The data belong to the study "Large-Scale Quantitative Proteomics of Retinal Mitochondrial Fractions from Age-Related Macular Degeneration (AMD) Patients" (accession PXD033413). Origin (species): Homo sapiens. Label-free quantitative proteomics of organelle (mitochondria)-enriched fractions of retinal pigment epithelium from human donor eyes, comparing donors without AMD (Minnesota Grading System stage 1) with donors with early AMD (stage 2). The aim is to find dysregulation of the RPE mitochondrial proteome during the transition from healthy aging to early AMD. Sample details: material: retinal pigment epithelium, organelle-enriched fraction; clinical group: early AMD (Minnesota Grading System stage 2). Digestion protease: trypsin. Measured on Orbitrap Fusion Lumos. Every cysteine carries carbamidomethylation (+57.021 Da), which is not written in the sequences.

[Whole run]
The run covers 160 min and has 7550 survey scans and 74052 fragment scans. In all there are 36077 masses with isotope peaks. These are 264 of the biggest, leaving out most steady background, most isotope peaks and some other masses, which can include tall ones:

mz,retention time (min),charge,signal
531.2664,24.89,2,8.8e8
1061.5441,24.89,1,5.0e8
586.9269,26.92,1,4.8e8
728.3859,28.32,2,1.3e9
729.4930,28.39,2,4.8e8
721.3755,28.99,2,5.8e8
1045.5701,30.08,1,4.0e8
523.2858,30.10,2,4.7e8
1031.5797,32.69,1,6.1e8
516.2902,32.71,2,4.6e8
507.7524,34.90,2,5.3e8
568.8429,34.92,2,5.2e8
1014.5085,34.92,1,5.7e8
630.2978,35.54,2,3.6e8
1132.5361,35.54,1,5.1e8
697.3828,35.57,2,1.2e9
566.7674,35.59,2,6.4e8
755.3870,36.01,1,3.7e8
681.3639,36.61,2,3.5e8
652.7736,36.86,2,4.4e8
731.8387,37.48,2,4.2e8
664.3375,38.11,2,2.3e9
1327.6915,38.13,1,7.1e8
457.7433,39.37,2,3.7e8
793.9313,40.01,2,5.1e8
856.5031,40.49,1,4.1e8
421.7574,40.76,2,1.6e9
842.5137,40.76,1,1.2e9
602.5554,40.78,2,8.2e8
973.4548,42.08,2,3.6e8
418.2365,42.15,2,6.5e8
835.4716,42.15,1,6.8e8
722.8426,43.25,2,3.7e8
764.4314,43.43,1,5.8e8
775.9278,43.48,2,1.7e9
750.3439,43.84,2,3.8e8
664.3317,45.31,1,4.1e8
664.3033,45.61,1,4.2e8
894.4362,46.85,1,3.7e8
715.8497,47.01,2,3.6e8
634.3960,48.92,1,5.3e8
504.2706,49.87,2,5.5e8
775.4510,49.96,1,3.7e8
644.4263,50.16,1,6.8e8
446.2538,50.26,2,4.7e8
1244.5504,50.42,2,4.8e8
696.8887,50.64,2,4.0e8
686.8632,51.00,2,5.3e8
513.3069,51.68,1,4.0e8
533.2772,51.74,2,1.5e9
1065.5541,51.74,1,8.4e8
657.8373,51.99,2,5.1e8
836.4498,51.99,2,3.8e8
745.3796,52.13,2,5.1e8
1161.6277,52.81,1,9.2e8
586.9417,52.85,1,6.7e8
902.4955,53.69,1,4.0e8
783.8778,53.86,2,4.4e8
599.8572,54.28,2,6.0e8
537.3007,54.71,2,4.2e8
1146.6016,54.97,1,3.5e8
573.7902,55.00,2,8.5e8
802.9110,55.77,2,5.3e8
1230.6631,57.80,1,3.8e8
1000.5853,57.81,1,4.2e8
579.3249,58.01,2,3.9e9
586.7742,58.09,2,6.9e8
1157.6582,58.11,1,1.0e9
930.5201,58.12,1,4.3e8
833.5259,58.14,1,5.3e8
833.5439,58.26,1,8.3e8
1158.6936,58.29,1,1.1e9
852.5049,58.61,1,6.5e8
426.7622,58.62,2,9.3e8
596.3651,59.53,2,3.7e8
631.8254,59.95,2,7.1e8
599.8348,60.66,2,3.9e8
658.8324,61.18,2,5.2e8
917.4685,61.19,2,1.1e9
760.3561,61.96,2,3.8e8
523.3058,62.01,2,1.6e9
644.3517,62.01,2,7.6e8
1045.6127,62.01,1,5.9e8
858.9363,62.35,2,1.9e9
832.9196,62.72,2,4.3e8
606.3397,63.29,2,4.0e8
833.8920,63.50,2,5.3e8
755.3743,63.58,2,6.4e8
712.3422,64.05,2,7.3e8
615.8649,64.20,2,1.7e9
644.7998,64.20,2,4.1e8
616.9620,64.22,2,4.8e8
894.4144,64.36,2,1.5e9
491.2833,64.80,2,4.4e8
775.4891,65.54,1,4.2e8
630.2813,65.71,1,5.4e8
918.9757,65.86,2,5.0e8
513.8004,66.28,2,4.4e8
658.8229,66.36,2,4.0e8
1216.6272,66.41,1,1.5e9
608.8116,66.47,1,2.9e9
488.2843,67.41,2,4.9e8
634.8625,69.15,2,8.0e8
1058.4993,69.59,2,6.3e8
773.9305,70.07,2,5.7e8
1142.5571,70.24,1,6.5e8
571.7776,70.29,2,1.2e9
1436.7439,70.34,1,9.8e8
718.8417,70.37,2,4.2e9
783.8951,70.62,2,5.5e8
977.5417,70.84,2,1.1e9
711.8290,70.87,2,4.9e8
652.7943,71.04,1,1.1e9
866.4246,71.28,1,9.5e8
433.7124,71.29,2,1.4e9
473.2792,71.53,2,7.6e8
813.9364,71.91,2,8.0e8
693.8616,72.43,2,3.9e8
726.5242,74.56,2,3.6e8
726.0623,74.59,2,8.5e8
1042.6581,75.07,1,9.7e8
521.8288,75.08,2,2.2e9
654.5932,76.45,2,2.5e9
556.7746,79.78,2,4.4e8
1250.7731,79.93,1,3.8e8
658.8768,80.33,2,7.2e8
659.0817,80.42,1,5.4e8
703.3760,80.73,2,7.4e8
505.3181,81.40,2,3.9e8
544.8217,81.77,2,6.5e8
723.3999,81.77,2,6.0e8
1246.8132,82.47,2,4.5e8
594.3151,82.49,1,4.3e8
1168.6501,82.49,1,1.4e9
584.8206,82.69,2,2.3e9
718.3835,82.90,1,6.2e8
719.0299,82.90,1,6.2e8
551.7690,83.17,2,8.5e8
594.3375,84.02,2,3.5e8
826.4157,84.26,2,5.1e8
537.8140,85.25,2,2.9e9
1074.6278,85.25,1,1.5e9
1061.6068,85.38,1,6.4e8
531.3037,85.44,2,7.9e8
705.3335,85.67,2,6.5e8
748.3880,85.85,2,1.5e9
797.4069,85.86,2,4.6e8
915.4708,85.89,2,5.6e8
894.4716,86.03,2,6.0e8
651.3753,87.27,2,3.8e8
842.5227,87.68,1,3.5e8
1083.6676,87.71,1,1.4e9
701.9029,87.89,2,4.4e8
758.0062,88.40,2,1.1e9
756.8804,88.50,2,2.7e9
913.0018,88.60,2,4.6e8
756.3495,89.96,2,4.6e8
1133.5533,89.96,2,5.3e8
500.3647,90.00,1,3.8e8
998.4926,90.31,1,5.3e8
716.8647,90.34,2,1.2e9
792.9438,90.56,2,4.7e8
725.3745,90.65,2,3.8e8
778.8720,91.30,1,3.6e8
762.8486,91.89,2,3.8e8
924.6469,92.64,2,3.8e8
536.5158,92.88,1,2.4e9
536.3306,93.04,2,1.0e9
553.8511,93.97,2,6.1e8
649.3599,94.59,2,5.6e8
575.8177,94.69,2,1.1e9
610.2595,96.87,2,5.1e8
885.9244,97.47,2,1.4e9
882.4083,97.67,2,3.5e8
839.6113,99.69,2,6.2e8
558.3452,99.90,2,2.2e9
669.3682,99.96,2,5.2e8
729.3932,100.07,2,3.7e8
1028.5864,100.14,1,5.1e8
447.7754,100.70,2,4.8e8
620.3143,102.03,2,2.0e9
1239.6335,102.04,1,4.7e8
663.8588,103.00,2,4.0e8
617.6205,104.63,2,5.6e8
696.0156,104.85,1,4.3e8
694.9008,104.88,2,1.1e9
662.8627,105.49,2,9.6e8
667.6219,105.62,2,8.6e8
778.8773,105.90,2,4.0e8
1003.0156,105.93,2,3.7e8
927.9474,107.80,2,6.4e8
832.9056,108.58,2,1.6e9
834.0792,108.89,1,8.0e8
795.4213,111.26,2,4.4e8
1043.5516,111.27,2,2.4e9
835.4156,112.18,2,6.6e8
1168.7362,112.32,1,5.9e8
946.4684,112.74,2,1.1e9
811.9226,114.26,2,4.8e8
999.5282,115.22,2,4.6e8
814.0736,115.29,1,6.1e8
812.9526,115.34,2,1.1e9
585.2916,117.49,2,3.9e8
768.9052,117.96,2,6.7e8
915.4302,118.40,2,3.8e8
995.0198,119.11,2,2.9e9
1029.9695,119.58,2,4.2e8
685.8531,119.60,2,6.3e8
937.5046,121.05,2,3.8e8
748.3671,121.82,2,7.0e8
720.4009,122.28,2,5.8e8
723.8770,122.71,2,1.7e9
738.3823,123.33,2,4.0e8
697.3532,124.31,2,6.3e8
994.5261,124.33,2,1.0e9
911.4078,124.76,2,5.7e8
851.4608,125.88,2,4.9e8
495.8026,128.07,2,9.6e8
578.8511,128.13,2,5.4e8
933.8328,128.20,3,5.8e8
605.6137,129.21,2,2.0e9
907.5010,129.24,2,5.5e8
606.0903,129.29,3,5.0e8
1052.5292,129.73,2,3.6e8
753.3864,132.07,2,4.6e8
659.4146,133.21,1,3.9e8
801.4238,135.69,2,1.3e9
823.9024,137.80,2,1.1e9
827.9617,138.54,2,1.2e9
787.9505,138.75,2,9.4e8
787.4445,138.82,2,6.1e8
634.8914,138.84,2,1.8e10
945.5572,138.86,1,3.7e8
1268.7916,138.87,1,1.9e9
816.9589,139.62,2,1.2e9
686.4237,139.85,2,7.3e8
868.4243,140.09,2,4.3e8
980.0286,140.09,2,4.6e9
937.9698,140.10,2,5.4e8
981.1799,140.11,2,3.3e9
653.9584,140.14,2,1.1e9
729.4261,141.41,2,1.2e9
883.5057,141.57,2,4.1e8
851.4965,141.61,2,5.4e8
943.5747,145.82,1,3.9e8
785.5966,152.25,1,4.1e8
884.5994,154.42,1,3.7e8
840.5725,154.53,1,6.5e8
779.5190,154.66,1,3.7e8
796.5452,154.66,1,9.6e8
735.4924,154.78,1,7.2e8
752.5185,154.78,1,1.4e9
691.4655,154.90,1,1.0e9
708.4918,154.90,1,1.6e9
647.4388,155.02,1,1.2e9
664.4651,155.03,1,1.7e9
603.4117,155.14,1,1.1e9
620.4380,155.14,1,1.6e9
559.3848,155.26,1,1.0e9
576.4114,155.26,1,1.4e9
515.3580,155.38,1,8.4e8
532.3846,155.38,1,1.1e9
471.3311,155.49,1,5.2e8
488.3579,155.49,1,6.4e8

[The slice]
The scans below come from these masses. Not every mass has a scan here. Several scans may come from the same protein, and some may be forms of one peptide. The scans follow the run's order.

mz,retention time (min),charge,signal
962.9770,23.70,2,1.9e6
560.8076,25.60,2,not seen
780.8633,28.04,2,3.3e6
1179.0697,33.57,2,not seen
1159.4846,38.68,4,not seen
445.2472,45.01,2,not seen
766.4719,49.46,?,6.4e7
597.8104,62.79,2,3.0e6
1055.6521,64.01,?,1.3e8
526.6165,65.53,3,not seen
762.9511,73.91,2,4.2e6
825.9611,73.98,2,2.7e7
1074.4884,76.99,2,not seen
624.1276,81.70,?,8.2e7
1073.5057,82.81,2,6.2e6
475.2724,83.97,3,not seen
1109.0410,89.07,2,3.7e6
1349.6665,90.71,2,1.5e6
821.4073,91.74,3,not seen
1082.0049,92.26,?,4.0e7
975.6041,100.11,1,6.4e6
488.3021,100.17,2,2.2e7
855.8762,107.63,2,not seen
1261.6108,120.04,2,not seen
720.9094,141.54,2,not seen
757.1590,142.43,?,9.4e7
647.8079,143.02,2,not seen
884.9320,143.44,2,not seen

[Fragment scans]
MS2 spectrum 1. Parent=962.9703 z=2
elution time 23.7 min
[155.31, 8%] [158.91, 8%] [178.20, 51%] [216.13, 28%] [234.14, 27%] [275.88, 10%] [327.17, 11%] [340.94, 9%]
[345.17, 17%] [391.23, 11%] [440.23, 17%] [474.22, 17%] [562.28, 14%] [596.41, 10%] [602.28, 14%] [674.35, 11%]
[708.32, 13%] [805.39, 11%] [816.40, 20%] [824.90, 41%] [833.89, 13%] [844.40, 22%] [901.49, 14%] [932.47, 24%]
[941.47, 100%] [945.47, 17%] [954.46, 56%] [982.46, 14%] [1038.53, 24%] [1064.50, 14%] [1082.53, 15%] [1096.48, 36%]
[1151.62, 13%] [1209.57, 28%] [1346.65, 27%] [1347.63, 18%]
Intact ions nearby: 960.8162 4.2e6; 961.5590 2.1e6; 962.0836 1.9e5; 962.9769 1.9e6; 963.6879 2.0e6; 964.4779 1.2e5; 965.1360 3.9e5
Matched peaks:
* 234.14 = y_2
* 216.13 = b_2
* 345.17 = b_3
* 474.22 = b_4
* 602.28 = b_5
* 844.40 = b_7
* 1096.48 = b_9
* 1209.57 = b_10
* 1346.65 = b_11
* 327.17 = b_3-H2O
* 708.32 = b_12-H2O^2
Proposed sequence: SKEEQELHDIHSTRSK at M+1 (fairly high, 85%)
From: Neuronal membrane glycoprotein M6-a (GPM6A, P51674)

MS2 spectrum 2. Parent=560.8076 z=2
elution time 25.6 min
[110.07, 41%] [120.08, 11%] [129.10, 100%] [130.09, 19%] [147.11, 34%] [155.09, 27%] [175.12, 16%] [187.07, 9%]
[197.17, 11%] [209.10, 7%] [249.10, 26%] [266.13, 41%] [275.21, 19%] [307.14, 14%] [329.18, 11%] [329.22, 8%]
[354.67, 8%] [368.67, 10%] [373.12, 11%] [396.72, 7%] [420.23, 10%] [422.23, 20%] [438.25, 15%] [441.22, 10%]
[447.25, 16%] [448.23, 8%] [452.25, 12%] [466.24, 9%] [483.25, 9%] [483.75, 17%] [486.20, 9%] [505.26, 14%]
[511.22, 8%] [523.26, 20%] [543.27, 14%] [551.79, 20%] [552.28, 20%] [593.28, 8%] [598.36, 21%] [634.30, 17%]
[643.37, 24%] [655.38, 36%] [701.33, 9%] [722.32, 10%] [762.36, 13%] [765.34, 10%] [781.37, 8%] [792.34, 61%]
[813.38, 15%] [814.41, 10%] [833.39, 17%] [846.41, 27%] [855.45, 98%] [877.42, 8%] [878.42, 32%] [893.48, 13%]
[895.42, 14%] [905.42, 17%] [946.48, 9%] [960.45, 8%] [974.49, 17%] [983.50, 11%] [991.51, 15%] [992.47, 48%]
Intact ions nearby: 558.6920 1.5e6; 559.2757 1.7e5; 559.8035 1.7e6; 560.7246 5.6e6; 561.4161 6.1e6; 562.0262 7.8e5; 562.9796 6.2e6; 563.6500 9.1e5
Matched peaks:
* 147.11 = y_1
* 275.21 = y_2
* 598.36 = y_5
* 655.38 = y_6
* 396.72 = y_7^2
* 893.48 = y_8
* 447.25 = y_8^2
* 329.18 = b_4
* 466.24 = b_5
* 523.26 = b_6
* 846.41 = b_9
* 129.10 = y_1-H2O
* 130.09 = y_1-NH3
* 448.23 = b_5-H2O
* 438.25 = a_5
* 452.25 = int(PPEK)
* 110.07 = H immonium
Proposed sequence: GGITHGPPEKK (high, 99%)
From: Very long-chain specific acyl-CoA dehydrogenase, mitochondrial (ACADVL, P49748)

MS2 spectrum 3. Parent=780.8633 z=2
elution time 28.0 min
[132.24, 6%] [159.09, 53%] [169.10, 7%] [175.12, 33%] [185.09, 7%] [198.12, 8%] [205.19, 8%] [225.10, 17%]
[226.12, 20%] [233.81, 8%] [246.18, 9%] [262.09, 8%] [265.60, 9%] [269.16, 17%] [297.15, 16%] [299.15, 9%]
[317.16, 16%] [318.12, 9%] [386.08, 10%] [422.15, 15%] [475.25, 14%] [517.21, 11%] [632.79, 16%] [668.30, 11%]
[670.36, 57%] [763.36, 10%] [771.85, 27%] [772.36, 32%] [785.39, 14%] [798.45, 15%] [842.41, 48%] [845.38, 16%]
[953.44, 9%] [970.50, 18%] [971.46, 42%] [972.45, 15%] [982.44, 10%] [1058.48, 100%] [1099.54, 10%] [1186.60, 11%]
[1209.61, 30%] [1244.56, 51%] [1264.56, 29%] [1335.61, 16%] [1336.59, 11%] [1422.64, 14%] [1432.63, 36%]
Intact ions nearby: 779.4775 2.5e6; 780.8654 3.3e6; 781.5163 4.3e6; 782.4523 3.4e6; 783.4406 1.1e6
Matched peaks:
* 175.12 = y_1
* 670.36 = y_6
* 785.39 = y_7
* 842.41 = y_8
* 971.46 = y_9
* 1058.48 = y_10
* 1244.56 = y_11
* 1432.63 = y_13
* 317.16 = b_3
* 953.44 = y_9-H2O
* 169.10 = b_2-NH3
* 299.15 = b_3-H2O
* 771.85 = precursor-H2O^2
* 772.36 = precursor-NH3^2
* 225.10 = int(SH)
* 318.12 = int(MW)
* 159.09 = W immonium
Proposed sequence: KGMWSEGN[+0.9840]GSHTIR (high, 99%)
From: Staphylococcal nuclease domain-containing protein 1 (SND1, Q7KZF4)

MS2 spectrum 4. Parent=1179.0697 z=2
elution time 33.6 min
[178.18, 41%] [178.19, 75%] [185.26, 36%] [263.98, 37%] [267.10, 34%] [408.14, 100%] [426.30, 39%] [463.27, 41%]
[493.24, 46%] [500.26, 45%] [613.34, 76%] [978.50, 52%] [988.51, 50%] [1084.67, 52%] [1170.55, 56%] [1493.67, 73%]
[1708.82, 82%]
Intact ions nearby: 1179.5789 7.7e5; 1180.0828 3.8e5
Matched peaks:
* 500.26 = y_4
* 613.34 = y_5
* 978.50 = y_8
* 1493.67 = y_12
* 1708.82 = y_14
* 408.14 = b_3
* 1170.55 = precursor-NH3^2
Proposed sequence: YEDIKSKEEQELHDIHSTR (fairly high, 90%)
From: Neuronal membrane glycoprotein M6-a (GPM6A, P51674)

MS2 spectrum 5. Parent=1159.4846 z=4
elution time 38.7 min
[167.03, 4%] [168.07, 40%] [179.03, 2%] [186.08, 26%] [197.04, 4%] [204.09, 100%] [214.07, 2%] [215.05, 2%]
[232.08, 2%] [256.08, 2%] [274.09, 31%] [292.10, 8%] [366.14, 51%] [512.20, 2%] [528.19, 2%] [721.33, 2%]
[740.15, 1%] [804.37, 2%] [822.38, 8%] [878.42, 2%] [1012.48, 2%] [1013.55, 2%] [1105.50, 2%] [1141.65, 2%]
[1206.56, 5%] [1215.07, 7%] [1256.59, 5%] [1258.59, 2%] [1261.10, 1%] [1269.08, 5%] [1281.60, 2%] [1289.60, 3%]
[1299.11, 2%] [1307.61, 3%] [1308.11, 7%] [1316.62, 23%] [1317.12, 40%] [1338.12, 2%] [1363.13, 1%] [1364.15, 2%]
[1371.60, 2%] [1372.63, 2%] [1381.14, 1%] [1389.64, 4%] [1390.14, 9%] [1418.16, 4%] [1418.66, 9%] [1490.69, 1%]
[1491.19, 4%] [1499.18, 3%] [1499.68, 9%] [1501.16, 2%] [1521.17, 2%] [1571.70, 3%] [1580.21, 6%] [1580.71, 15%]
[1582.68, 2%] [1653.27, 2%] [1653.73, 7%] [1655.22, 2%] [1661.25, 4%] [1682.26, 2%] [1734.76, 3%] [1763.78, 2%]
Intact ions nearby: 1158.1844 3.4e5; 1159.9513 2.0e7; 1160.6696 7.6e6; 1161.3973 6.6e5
Matched peaks: none made
Proposed sequence: no confident match

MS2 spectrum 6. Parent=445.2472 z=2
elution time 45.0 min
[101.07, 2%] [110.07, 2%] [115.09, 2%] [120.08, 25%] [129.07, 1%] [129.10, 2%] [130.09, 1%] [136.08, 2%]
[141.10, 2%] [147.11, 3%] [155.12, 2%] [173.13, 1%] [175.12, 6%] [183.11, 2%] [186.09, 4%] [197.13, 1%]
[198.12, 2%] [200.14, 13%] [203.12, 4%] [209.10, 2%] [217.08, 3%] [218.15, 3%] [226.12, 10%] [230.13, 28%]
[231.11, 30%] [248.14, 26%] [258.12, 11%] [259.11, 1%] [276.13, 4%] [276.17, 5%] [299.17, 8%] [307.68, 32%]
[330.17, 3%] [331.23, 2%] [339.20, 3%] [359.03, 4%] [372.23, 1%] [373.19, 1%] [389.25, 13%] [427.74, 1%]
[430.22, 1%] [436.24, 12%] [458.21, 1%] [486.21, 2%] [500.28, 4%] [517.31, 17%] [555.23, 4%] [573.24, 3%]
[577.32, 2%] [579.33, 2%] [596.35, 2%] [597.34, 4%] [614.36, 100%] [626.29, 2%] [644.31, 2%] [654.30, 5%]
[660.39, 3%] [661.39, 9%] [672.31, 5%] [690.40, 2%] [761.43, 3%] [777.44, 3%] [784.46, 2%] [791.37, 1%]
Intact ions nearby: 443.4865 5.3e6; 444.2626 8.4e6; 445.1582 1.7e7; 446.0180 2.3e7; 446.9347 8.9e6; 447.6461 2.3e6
Matched peaks:
* 175.12 = y_1
* 276.17 = y_2
* 389.25 = y_3
* 517.31 = y_4
* 614.36 = y_5
* 307.68 = y_5^2
* 761.43 = y_6
* 276.13 = b_2
* 373.19 = b_3
* 372.23 = y_3-NH3
* 500.28 = y_4-NH3
* 596.35 = y_5-H2O
* 597.34 = y_5-NH3
* 299.17 = y_5-NH3^2
* 258.12 = b_2-H2O
* 259.11 = b_2-NH3
* 101.07 = a_1
* 248.14 = a_2
* 436.24 = precursor-H2O^2
* 198.12 = int(PQ-CO)
* 226.12 = int(PQ)
* 339.20 = int(PQL)
* 120.08 = F immonium
Proposed sequence: QFPQLTR (high, 99%)
From: NADH dehydrogenase [ubiquinone] 1 beta subcomplex subunit 2, mitochondrial (NDUFB2, O95178)

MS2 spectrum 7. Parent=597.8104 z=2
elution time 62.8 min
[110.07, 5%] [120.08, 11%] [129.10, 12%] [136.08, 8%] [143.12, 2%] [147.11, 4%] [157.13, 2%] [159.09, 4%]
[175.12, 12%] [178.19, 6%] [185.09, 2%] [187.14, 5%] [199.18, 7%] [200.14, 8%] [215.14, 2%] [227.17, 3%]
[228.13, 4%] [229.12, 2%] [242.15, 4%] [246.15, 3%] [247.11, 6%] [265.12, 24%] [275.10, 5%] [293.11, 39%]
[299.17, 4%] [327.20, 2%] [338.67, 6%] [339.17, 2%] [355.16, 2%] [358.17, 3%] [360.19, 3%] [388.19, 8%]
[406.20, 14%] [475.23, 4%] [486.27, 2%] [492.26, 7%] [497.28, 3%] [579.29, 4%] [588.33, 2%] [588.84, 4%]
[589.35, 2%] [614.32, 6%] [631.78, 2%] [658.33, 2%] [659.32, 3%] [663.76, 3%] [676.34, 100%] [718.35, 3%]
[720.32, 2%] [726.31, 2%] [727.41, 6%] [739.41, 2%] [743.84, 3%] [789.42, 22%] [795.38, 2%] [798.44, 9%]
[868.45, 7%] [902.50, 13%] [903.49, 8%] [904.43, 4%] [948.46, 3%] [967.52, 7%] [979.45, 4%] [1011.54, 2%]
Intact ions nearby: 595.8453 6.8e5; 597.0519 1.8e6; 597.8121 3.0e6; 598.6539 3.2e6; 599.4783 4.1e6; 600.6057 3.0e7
Matched peaks:
* 175.12 = y_1
* 492.26 = y_4
* 579.29 = y_5
* 676.34 = y_6
* 338.67 = y_6^2
* 789.42 = y_7
* 902.50 = y_8
* 293.11 = b_2
* 406.20 = b_3
* 475.23 = y_4-NH3
* 658.33 = y_6-H2O
* 275.10 = b_2-H2O
* 388.19 = b_3-H2O
* 265.12 = a_2
* 185.09 = int(PS)
* 199.18 = int(II-CO)
* 227.17 = int(II)
* 339.17 = int(PSPG)
* 136.08 = Y immonium
Proposed sequence: EYIIPSPGYR (high, 99%)
From: ATP-binding cassette sub-family C member 5 (ABCC5, O15440)

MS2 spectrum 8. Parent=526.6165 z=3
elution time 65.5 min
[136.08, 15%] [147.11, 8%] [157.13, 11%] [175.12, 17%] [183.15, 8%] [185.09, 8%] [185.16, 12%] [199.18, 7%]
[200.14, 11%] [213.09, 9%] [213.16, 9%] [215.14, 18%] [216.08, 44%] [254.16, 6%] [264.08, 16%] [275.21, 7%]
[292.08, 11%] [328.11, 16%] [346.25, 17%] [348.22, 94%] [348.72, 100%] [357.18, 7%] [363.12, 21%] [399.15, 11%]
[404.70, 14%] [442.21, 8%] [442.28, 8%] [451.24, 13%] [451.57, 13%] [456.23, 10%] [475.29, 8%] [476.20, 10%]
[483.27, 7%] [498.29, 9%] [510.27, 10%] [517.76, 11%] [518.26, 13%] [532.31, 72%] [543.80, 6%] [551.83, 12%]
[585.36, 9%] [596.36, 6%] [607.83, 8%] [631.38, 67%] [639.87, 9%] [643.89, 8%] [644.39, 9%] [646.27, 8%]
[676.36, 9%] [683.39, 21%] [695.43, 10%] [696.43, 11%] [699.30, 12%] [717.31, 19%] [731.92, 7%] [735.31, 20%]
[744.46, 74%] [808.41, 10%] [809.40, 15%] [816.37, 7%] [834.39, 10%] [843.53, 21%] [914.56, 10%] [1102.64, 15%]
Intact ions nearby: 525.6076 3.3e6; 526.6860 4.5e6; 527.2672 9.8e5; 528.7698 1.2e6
Matched peaks:
* 147.11 = y_1
* 275.21 = y_2
* 346.25 = y_3
* 475.29 = y_4
* 532.31 = y_5
* 631.38 = y_6
* 744.46 = y_7
* 843.53 = y_8
* 914.56 = y_9
* 1102.64 = y_11
* 551.83 = y_11^2
* 643.89 = y_13^2
* 292.08 = b_2
* 363.12 = b_3
* 476.20 = b_4
* 735.31 = b_7
* 834.39 = b_8
* 646.27 = b_6-H2O
* 717.31 = b_7-H2O
* 816.37 = b_8-H2O
* 264.08 = a_2
* 357.18 = int(VGEA)
* 644.39 = y_13^2+i
Proposed sequence: CMALSTAVLVGEAKK (high, 99%)
From: Methylmalonate-semialdehyde/malonate-semialdehyde dehydrogenase [acylating], mitochondrial (ALDH6A1, Q02252)

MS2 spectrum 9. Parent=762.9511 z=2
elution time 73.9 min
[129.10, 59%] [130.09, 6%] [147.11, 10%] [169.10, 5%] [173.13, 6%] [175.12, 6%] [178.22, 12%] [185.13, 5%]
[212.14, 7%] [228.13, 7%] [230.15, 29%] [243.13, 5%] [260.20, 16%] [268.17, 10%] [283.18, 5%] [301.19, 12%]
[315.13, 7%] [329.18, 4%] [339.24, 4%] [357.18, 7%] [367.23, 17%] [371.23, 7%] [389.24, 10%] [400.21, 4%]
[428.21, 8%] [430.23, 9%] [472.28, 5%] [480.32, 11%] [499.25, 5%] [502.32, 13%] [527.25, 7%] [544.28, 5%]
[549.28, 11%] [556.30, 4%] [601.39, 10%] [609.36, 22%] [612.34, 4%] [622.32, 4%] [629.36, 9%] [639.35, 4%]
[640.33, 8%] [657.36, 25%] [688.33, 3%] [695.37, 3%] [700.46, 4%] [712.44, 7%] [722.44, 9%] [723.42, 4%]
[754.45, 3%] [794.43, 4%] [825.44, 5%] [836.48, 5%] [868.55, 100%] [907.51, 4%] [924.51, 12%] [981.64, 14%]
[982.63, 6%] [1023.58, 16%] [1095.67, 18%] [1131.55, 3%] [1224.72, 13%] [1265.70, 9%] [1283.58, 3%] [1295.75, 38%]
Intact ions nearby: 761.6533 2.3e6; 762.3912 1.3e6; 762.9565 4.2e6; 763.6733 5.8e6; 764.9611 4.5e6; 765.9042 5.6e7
Matched peaks:
* 147.11 = y_1
* 260.20 = y_2
* 389.24 = y_3
* 502.32 = y_4
* 601.39 = y_5
* 700.46 = y_6
* 868.55 = y_8
* 981.64 = y_9
* 1095.67 = y_10
* 1224.72 = y_11
* 1295.75 = y_12
* 230.15 = b_2
* 301.19 = b_3
* 430.23 = b_4
* 544.28 = b_5
* 657.36 = b_6
* 825.44 = b_8
* 924.51 = b_9
* 1023.58 = b_10
* 1265.70 = b_12
* 129.10 = y_1-H2O
* 130.09 = y_1-NH3
* 371.23 = y_3-H2O
* 212.14 = b_2-H2O
* 283.18 = b_3-H2O
* 527.25 = b_5-NH3
* 639.35 = b_6-H2O
* 640.33 = b_6-NH3
* 629.36 = a_6
* 169.10 = int(PA)
* 228.13 = int(NI)
* 243.13 = int(IE)
* 268.17 = int(PAV)
* 315.13 = int(AEN)
* 329.18 = int(KAE)
* 357.18 = int(ENI)
* 367.23 = int(PAVV)
* 428.21 = int(AENI)
* 480.32 = int(PAVVI)
* 609.36 = int(PAVVIE)
Proposed sequence: TKAENIPAVVIEIK (high, 99%)
From: Proton-coupled zinc antiporter SLC30A1 (SLC30A1, Q9Y6M5)

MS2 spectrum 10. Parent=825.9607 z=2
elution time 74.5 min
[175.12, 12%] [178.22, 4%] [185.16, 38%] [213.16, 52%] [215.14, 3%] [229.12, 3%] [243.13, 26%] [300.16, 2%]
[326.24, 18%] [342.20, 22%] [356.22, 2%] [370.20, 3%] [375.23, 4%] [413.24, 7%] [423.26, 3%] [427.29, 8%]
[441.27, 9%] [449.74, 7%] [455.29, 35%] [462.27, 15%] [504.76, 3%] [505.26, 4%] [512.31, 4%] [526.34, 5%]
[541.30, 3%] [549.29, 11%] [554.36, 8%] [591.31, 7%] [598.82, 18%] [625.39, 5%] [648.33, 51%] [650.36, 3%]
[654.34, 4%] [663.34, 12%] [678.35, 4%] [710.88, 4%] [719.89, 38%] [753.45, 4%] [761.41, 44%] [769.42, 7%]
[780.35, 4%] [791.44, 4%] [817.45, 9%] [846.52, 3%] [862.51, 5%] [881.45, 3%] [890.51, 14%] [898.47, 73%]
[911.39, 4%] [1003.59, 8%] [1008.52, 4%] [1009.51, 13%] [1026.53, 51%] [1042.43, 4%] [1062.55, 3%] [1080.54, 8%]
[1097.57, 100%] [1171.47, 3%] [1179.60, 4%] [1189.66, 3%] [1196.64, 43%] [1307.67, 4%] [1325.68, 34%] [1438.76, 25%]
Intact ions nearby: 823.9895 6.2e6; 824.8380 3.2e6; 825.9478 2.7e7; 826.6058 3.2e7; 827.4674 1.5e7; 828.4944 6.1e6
Matched peaks:
* 175.12 = y_1
* 375.23 = y_3
* 462.27 = y_4
* 591.31 = y_5
* 648.33 = y_6
* 761.41 = y_7
* 898.47 = y_8
* 449.74 = y_8^2
* 1026.53 = y_9
* 1097.57 = y_10
* 549.29 = y_10^2
* 1196.64 = y_11
* 598.82 = y_11^2
* 1325.68 = y_12
* 663.34 = y_12^2
* 1438.76 = y_13
* 719.89 = y_13^2
* 769.42 = y_14^2
* 213.16 = b_2
* 326.24 = b_3
* 455.29 = b_4
* 554.36 = b_5
* 625.39 = b_6
* 753.45 = b_7
* 890.51 = b_8
* 1003.59 = b_9
* 1189.66 = b_11
* 881.45 = y_8-NH3
* 1008.52 = y_9-H2O
* 1009.51 = y_9-NH3
* 504.76 = y_9-H2O^2
* 505.26 = y_9-NH3^2
* 1080.54 = y_10-NH3
* 1179.60 = y_11-NH3
* 1307.67 = y_12-H2O
* 654.34 = y_12-H2O^2
* 710.88 = y_13-H2O^2
* 185.16 = a_2
* 427.29 = a_4
* 862.51 = a_8
* 817.45 = precursor-NH3^2
* 215.14 = int(LE-CO)
* 229.12 = int(EV)
* 243.13 = int(LE)
* 300.16 = int(EVA)
* 342.20 = int(VLE)
* 413.24 = int(LEVA)
* 441.27 = int(VLEV)
Proposed sequence: LVLEVAQHLGESTVR (high, 99%)
From: ATP synthase F(1) complex subunit beta, mitochondrial (ATP5F1B, P06576)

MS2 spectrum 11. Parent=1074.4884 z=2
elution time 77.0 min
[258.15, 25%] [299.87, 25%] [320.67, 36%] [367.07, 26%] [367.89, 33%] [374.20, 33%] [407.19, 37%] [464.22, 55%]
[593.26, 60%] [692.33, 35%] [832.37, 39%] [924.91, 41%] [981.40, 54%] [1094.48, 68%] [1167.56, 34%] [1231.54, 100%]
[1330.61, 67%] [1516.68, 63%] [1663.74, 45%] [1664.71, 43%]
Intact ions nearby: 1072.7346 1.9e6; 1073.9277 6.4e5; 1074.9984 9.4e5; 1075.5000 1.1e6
Matched peaks:
* 407.19 = y_3
* 464.22 = y_4
* 593.26 = y_5
* 692.33 = y_6
* 981.40 = y_8
* 1094.48 = y_9
* 1231.54 = y_10
* 1330.61 = y_11
* 1516.68 = y_13
* 1663.74 = y_14
* 832.37 = y_14^2
* 924.91 = y_16^2
* 1167.56 = b_11
* 258.15 = y_2-H2O
Proposed sequence: LGEGQFGEVHLCEVEGMEK (high, 99%)
From: Discoidin domain-containing receptor 2 (DDR2, Q16832)

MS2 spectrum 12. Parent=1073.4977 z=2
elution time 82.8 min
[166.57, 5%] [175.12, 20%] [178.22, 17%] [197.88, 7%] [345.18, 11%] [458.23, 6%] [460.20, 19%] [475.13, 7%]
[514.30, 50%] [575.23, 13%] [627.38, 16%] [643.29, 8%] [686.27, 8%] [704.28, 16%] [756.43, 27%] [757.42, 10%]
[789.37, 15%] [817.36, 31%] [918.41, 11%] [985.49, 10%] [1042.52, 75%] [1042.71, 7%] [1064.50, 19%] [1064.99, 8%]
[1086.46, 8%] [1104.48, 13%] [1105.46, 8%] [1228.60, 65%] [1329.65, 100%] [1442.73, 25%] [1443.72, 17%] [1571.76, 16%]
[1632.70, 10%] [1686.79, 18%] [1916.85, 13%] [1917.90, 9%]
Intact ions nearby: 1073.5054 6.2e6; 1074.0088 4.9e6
Matched peaks:
* 175.12 = y_1
* 514.30 = y_4
* 627.38 = y_5
* 756.43 = y_6
* 985.49 = y_8
* 1042.52 = y_9
* 1228.60 = y_10
* 1329.65 = y_11
* 1442.73 = y_12
* 1571.76 = y_13
* 1686.79 = y_14
* 1916.85 = y_16
* 345.18 = b_3
* 460.20 = b_4
* 575.23 = b_5
* 704.28 = b_6
* 817.36 = b_7
* 918.41 = b_8
* 1104.48 = b_9
* 1632.70 = b_14
* 686.27 = b_6-H2O
* 1086.46 = b_9-H2O
* 789.37 = a_7
* 1064.50 = precursor-H2O^2
* 1064.99 = precursor-NH3^2
* 475.13 = int(DDDE)
Proposed sequence: KTDDDEITWGNDELPIER (high, 99%)
From: Tyrosine-protein phosphatase non-receptor type 13 (PTPN13, Q12923)

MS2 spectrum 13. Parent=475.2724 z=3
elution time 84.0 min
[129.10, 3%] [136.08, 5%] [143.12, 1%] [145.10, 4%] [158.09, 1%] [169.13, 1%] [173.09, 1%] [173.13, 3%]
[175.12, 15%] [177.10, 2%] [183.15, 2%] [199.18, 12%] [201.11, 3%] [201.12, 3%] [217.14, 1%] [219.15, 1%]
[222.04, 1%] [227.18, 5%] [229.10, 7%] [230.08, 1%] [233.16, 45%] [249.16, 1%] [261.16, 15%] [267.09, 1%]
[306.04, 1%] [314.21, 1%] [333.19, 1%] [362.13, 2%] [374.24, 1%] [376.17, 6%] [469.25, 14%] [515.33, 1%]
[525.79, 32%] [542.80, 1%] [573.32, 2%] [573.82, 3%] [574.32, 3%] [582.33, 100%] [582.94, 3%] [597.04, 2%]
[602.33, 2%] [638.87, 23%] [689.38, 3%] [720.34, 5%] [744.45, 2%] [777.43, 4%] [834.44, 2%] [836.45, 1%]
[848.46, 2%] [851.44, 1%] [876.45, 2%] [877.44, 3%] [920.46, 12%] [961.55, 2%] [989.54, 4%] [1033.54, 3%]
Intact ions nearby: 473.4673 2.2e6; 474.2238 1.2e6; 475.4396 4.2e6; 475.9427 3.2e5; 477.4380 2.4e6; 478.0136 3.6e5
Matched peaks:
* 175.12 = y_1
* 469.25 = y_7^2
* 525.79 = y_8^2
* 582.33 = y_9^2
* 638.87 = y_10^2
* 261.16 = b_2
* 374.24 = b_3
* 158.09 = y_1-NH3
* 720.34 = y_5-NH3
* 920.46 = y_7-NH3
* 1033.54 = y_8-NH3
* 573.32 = y_9-H2O^2
* 573.82 = y_9-NH3^2
* 233.16 = a_2
* 173.13 = int(LS-CO)
* 199.18 = int(LL-CO)
* 201.12 = int(LS)
* 227.18 = int(LL)
* 314.21 = int(LLS)
* 136.08 = Y immonium
* 574.32 = y_9-NH3^2+i
Proposed sequence: FLLLSINRYER (high, 99%)
From: Alpha-1,3/1,6-mannosyltransferase ALG2 (ALG2, Q9H553)

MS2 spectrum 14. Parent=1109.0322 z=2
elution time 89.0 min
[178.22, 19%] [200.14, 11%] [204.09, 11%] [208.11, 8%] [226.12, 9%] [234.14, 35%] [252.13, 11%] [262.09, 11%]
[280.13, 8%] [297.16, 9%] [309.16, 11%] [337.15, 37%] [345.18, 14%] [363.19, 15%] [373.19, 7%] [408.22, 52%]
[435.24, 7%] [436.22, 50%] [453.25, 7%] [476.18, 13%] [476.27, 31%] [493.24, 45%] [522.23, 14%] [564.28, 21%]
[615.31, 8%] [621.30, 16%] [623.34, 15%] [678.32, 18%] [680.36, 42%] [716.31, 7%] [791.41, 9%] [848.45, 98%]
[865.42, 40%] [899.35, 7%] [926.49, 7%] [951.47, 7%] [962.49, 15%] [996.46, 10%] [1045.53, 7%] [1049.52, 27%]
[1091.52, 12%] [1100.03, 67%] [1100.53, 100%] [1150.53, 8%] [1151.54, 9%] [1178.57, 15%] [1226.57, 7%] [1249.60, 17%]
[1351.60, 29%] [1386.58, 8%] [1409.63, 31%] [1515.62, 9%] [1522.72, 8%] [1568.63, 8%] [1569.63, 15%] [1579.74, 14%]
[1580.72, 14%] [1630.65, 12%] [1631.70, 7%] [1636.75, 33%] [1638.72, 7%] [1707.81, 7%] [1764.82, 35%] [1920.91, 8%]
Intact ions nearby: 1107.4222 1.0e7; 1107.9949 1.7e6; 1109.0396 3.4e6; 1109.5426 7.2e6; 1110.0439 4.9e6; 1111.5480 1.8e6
Matched peaks:
* 234.14 = y_2
* 363.19 = y_3
* 476.27 = y_4
* 623.34 = y_5
* 680.36 = y_6
* 848.45 = y_8
* 962.49 = y_9
* 1049.52 = y_10
* 1178.57 = y_11
* 1249.60 = y_12
* 1409.63 = y_13
* 1522.72 = y_14
* 1579.74 = y_15
* 1636.75 = y_16
* 1707.81 = y_17
* 1764.82 = y_18
* 1920.91 = y_20
* 226.12 = b_2
* 297.16 = b_3
* 345.18 = y_3-H2O
* 208.11 = b_2-H2O
* 280.13 = b_3-NH3
* 337.15 = b_4-NH3
* 435.24 = b_5-H2O
* 436.22 = b_5-NH3
* 493.24 = b_6-NH3
* 564.28 = b_7-NH3
* 621.30 = b_8-NH3
* 678.32 = b_9-NH3
* 791.41 = b_10-NH3
* 1150.53 = b_13-H2O
* 1351.60 = b_15-H2O
* 1100.03 = precursor-H2O^2
* 1100.53 = precursor-NH3^2
* 373.19 = int(PAGF)
* 615.31 = int(PAGFLE)
* 1151.54 = b_13-H2O+i
Proposed sequence: QPAGVGAGGLCAESNPAGFLESK (high, 99%)
From: Tectonic-3 (TCTN3, Q6NUS6)
Likely also present: TCVDIDECTEMPFVCSQK, 2+, precursor 1109.96. Ions: b_2 262.09, b_4 476.18, y_4 522.23, y_7 865.42, y_8 996.46, y_11 1386.58, y_12 1515.62, y_13 1630.65

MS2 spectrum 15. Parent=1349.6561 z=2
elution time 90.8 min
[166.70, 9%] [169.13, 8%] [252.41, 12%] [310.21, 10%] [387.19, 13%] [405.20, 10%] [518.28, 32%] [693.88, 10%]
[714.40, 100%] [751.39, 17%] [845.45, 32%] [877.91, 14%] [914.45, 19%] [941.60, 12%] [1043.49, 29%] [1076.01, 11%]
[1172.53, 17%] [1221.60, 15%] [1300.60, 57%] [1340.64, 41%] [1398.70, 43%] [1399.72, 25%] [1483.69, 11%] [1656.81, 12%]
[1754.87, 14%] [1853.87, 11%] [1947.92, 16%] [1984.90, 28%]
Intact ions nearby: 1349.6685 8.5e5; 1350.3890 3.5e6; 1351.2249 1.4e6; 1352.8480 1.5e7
Matched peaks:
* 405.20 = y_3
* 518.28 = y_4
* 714.40 = y_6
* 845.45 = y_7
* 1398.70 = y_12
* 1947.92 = y_16
* 751.39 = b_6
* 914.45 = b_7
* 1043.49 = b_8
* 1172.53 = b_9
* 1300.60 = b_10
* 877.91 = b_14^2
* 1853.87 = b_15
* 1984.90 = b_16
* 387.19 = y_3-H2O
* 1340.64 = precursor-H2O^2
* 310.21 = int(PVL)
Proposed sequence: EKVWAHYEEQPVEEVMPVLEEK (fairly high, 90%)
From: Staphylococcal nuclease domain-containing protein 1 (SND1, Q7KZF4)

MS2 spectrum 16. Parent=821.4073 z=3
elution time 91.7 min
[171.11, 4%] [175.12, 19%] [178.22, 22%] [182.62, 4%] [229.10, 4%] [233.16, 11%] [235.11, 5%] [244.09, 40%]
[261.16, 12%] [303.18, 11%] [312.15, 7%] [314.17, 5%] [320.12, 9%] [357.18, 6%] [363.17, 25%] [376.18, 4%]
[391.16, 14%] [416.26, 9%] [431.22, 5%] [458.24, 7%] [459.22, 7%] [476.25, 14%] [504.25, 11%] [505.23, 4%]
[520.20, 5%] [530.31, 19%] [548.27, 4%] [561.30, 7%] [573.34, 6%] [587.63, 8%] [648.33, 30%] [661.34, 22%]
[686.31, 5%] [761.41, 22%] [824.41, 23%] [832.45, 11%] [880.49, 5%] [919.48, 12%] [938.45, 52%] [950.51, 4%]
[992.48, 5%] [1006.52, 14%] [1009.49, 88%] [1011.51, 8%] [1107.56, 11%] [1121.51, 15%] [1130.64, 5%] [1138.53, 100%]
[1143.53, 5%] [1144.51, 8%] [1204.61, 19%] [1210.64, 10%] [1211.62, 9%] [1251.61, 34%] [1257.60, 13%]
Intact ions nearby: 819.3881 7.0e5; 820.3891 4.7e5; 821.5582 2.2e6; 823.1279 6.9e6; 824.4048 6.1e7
Matched peaks:
* 175.12 = y_1
* 561.30 = y_5
* 648.33 = y_6
* 761.41 = y_7
* 832.45 = y_8
* 919.48 = y_9
* 1006.52 = y_10
* 1107.56 = y_11
* 1204.61 = y_12
* 1143.53 = b_9
Proposed sequence: MDPIYHTRELPTSSAISSALDR at M+2 (fairly high, 90%)
From: Tyrosine-protein phosphatase non-receptor type 13 (PTPN13, Q12923)

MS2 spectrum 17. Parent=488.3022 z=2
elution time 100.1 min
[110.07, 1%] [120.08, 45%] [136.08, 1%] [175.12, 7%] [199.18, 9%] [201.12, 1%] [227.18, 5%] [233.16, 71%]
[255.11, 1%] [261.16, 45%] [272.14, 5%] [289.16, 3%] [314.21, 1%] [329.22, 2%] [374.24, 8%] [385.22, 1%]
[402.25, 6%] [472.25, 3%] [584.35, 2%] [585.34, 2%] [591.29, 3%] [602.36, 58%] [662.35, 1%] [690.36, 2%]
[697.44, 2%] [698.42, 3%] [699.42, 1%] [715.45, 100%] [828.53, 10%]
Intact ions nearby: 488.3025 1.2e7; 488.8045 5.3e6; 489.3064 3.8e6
Against scan 13, this peptide measures about 448.21 Da lighter. The peaks in common include that scan's b_2, b_3 and y_1.
Matched peaks:
* 175.12 = y_1
* 289.16 = y_2
* 402.25 = y_3
* 602.36 = y_5
* 715.45 = y_6
* 828.53 = y_7
* 261.16 = b_2
* 374.24 = b_3
* 272.14 = y_2-NH3
* 385.22 = y_3-NH3
* 472.25 = y_4-NH3
* 584.35 = y_5-H2O
* 585.34 = y_5-NH3
* 697.44 = y_6-H2O
* 698.42 = y_6-NH3
* 233.16 = a_2
* 199.18 = int(LL-CO)
* 201.12 = int(LS)
* 227.18 = int(LL)
* 314.21 = int(LLS)
* 120.08 = F immonium
Proposed sequence: FLLLSINR (high, 99%)
From: Alpha-1,3/1,6-mannosyltransferase ALG2 (ALG2, Q9H553)

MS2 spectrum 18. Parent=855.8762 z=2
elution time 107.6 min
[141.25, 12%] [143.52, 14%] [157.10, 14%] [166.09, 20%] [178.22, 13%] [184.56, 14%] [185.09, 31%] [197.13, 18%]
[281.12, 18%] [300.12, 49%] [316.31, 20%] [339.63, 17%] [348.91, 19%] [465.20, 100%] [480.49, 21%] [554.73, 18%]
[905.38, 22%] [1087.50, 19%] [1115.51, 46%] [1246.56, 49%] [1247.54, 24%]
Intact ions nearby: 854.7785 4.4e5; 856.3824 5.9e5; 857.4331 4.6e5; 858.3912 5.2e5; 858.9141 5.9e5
Matched peaks:
* 166.09 = y_1
* 281.12 = y_2
* 465.20 = y_4
* 185.09 = b_2
* 905.38 = b_8
* 1115.51 = b_10
* 1246.56 = b_11
* 157.10 = a_2
* 300.12 = int(PSD)
Proposed sequence: PSHFYTDGPLMPSDF (fairly high, 90%)
From: Signal transducer and activator of transcription 2 (STAT2, P52630)

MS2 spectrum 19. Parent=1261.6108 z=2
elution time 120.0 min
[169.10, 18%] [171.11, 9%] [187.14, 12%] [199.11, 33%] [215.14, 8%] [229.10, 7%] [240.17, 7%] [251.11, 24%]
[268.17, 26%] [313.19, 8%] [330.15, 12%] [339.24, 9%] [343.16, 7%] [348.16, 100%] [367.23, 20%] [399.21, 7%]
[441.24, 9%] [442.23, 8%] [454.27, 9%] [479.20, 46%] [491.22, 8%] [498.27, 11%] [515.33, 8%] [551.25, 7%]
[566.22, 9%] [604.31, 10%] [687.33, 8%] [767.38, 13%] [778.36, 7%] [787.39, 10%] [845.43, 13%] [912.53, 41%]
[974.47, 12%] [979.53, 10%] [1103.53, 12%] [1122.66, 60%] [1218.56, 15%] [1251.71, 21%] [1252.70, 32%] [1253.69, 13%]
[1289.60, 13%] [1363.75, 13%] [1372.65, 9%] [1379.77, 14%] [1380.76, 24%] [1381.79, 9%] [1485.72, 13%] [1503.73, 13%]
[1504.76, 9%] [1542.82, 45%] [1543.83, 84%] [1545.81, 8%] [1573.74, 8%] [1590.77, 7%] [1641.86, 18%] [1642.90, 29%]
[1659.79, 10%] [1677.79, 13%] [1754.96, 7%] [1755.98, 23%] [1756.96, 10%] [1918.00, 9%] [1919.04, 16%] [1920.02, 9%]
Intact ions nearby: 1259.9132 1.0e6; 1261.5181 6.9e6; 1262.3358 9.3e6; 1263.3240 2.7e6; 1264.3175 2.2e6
Matched peaks:
* 251.11 = y_2
* 348.16 = y_3
* 479.20 = y_4
* 845.43 = y_8
* 215.14 = b_2
* 1103.53 = b_9
* 1218.56 = b_10
* 1289.60 = b_11
* 1503.73 = b_13
* 1590.77 = b_14
* 1677.79 = b_15
* 330.15 = y_3-H2O
* 1372.65 = b_12-H2O
* 1485.72 = b_13-H2O
* 1573.74 = b_14-NH3
* 1659.79 = b_15-H2O
* 187.14 = a_2
* 268.17 = int(PAV)
* 343.16 = int(SSPA)
* 367.23 = int(PAVV)
* 498.27 = int(PAVVM)
Proposed sequence: TITSQWKEEDATLSSPAVVMPTM (fairly high, 90%)
From: Methylmalonate-semialdehyde/malonate-semialdehyde dehydrogenase [acylating], mitochondrial (ALDH6A1, Q02252)

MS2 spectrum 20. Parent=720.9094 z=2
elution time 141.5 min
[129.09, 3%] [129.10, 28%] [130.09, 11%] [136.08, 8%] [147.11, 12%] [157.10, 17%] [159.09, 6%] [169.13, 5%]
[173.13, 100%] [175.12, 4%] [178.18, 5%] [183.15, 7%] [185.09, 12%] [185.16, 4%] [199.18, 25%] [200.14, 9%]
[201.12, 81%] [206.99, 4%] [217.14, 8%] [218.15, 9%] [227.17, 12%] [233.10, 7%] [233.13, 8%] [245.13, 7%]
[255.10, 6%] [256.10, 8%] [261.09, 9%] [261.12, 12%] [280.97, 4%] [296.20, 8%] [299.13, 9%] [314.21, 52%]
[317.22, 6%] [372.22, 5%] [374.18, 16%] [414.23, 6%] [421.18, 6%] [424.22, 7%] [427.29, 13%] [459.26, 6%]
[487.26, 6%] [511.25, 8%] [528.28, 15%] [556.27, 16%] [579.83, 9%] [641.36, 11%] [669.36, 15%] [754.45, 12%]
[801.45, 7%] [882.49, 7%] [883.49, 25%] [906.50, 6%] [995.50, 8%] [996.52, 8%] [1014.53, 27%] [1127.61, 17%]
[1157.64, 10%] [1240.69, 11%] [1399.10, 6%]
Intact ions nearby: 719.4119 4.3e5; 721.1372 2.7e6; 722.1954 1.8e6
Matched peaks:
* 147.11 = y_1
* 218.15 = y_2
* 317.22 = y_3
* 414.23 = y_4
* 528.28 = y_5
* 641.36 = y_6
* 754.45 = y_7
* 883.49 = y_8
* 1014.53 = y_9
* 1127.61 = y_10
* 1240.69 = y_11
* 201.12 = b_2
* 314.21 = b_3
* 427.29 = b_4
* 129.10 = y_1-H2O
* 130.09 = y_1-NH3
* 200.14 = y_2-H2O
* 511.25 = y_5-NH3
* 996.52 = y_9-H2O
* 296.20 = b_3-H2O
* 669.36 = b_6-H2O
* 173.13 = a_2
* 199.18 = int(LI-CO)
* 217.14 = int(IM-CO)
* 227.17 = int(LI)
* 233.10 = int(ME-CO)
* 245.13 = int(IM)
* 261.09 = int(ME)
* 374.18 = int(IME)
* 424.22 = int(INN[-17.0265]V)
* 487.26 = int(LIME)
Proposed sequence: TVLIMELINN[-17.0265]VAK (low, 60%) / TVLIMELIN[-17.0265]NVAK (very low, 15%)
The peaks do not settle the modification site.
From: ATP synthase F(1) complex subunit beta, mitochondrial (ATP5F1B, P06576), if the peptide is right

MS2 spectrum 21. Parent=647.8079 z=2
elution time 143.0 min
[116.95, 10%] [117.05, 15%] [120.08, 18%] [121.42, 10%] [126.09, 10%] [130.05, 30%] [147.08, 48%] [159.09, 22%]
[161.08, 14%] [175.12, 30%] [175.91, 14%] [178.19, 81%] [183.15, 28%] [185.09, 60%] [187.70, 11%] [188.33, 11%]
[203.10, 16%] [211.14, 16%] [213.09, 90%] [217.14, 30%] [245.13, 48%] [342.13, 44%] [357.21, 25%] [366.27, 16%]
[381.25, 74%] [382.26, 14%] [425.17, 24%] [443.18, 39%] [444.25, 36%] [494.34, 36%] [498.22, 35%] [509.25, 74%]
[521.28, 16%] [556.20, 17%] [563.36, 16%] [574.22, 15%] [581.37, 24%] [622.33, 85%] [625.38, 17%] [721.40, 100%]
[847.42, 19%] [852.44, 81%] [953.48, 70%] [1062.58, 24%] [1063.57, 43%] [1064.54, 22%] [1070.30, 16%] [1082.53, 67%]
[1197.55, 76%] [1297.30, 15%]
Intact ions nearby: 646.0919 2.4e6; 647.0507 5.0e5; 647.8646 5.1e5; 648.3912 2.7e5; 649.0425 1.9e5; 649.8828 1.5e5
Matched peaks:
* 175.12 = y_1
* 509.25 = y_4
* 622.33 = y_5
* 721.40 = y_6
* 852.44 = y_7
* 953.48 = y_8
* 1082.53 = y_9
* 1197.55 = y_10
* 213.09 = b_2
* 342.13 = b_3
* 443.18 = b_4
* 574.22 = b_5
* 425.17 = b_4-H2O
* 185.09 = a_2
Proposed sequence: PDETMVIGNYR (high, 99%)
From: Transmembrane emp24 domain-containing protein 9 (TMED9, Q9BVK6) (or a close relative)

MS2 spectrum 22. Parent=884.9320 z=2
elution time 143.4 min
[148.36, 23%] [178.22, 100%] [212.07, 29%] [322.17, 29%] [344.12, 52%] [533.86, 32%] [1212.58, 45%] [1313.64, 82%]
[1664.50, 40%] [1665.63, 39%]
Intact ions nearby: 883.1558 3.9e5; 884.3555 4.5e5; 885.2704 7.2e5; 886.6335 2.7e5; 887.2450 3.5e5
Matched peaks:
* 1313.64 = y_12
* 1212.58 = b_11
Proposed sequence: SPDRTPAWATESTPPR (low, 60%)
From: Isoform 2 of Mitochondrial carrier protein SCaMC-3L (SLC25A41, Q8N5S1-2), if the peptide is right

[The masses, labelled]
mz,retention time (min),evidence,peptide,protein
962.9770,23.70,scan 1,SKEEQELHDIHSTRSK at M+1,GPM6A
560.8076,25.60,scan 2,GGITHGPPEKK,ACADVL
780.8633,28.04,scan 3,KGMWSEGN[+0.9840]GSHTIR,SND1
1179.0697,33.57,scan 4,YEDIKSKEEQELHDIHSTR,GPM6A
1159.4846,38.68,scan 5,unknown,-
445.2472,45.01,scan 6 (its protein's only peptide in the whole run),QFPQLTR,NDUFB2 (rests on one peptide)
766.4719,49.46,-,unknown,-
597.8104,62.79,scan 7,EYIIPSPGYR,ABCC5
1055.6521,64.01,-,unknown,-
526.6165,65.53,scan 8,CMALSTAVLVGEAKK,ALDH6A1
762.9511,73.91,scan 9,TKAENIPAVVIEIK,SLC30A1
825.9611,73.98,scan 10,LVLEVAQHLGESTVR,ATP5F1B
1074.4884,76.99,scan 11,LGEGQFGEVHLCEVEGMEK,DDR2
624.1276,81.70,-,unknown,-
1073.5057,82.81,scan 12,KTDDDEITWGNDELPIER,PTPN13
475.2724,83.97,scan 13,FLLLSINRYER,ALG2
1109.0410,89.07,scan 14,QPAGVGAGGLCAESNPAGFLESK,TCTN3
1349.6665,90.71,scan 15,EKVWAHYEEQPVEEVMPVLEEK,SND1
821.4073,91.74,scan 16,MDPIYHTRELPTSSAISSALDR at M+2,PTPN13
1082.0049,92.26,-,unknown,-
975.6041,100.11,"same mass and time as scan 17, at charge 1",FLLLSINR,ALG2
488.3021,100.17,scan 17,FLLLSINR,ALG2
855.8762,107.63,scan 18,PSHFYTDGPLMPSDF,STAT2
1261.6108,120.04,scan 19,TITSQWKEEDATLSSPAVVMPTM,ALDH6A1
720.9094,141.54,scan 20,TVLIMELINN[-17.0265]VAK (uncertain),"ATP5F1B, if the peptide is right"
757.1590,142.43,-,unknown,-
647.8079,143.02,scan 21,PDETMVIGNYR,TMED9 (or a close relative)
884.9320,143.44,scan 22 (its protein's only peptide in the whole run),SPDRTPAWATESTPPR (uncertain),"SLC25A41, if the peptide is right (rests on one peptide)"

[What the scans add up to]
- Scans 1 and 4: 2 peptides of Neuronal membrane glycoprotein M6-a (GPM6A, P51674). These scans cover residues 251-271 of its 278 residues.
- Scans 3 and 15: 2 peptides of Staphylococcal nuclease domain-containing protein 1 (SND1, Q7KZF4). These scans cover residues 161-174 and 655-676 of its 910 residues.
- Scans 8 and 19: 2 peptides of Methylmalonate-semialdehyde/malonate-semialdehyde dehydrogenase [acylating], mitochondrial (ALDH6A1, Q02252). These scans cover residues 317-331 and 511-533 of its 535 residues.
- Scans 12 and 16: 2 peptides of Tyrosine-protein phosphatase non-receptor type 13 (PTPN13, Q12923). These scans cover residues 359-380 and 2143-2160 of its 2485 residues.
- Scans 13 and 17: 2 peptides of Alpha-1,3/1,6-mannosyltransferase ALG2 (ALG2, Q9H553). These scans cover residues 226-236 of its 416 residues.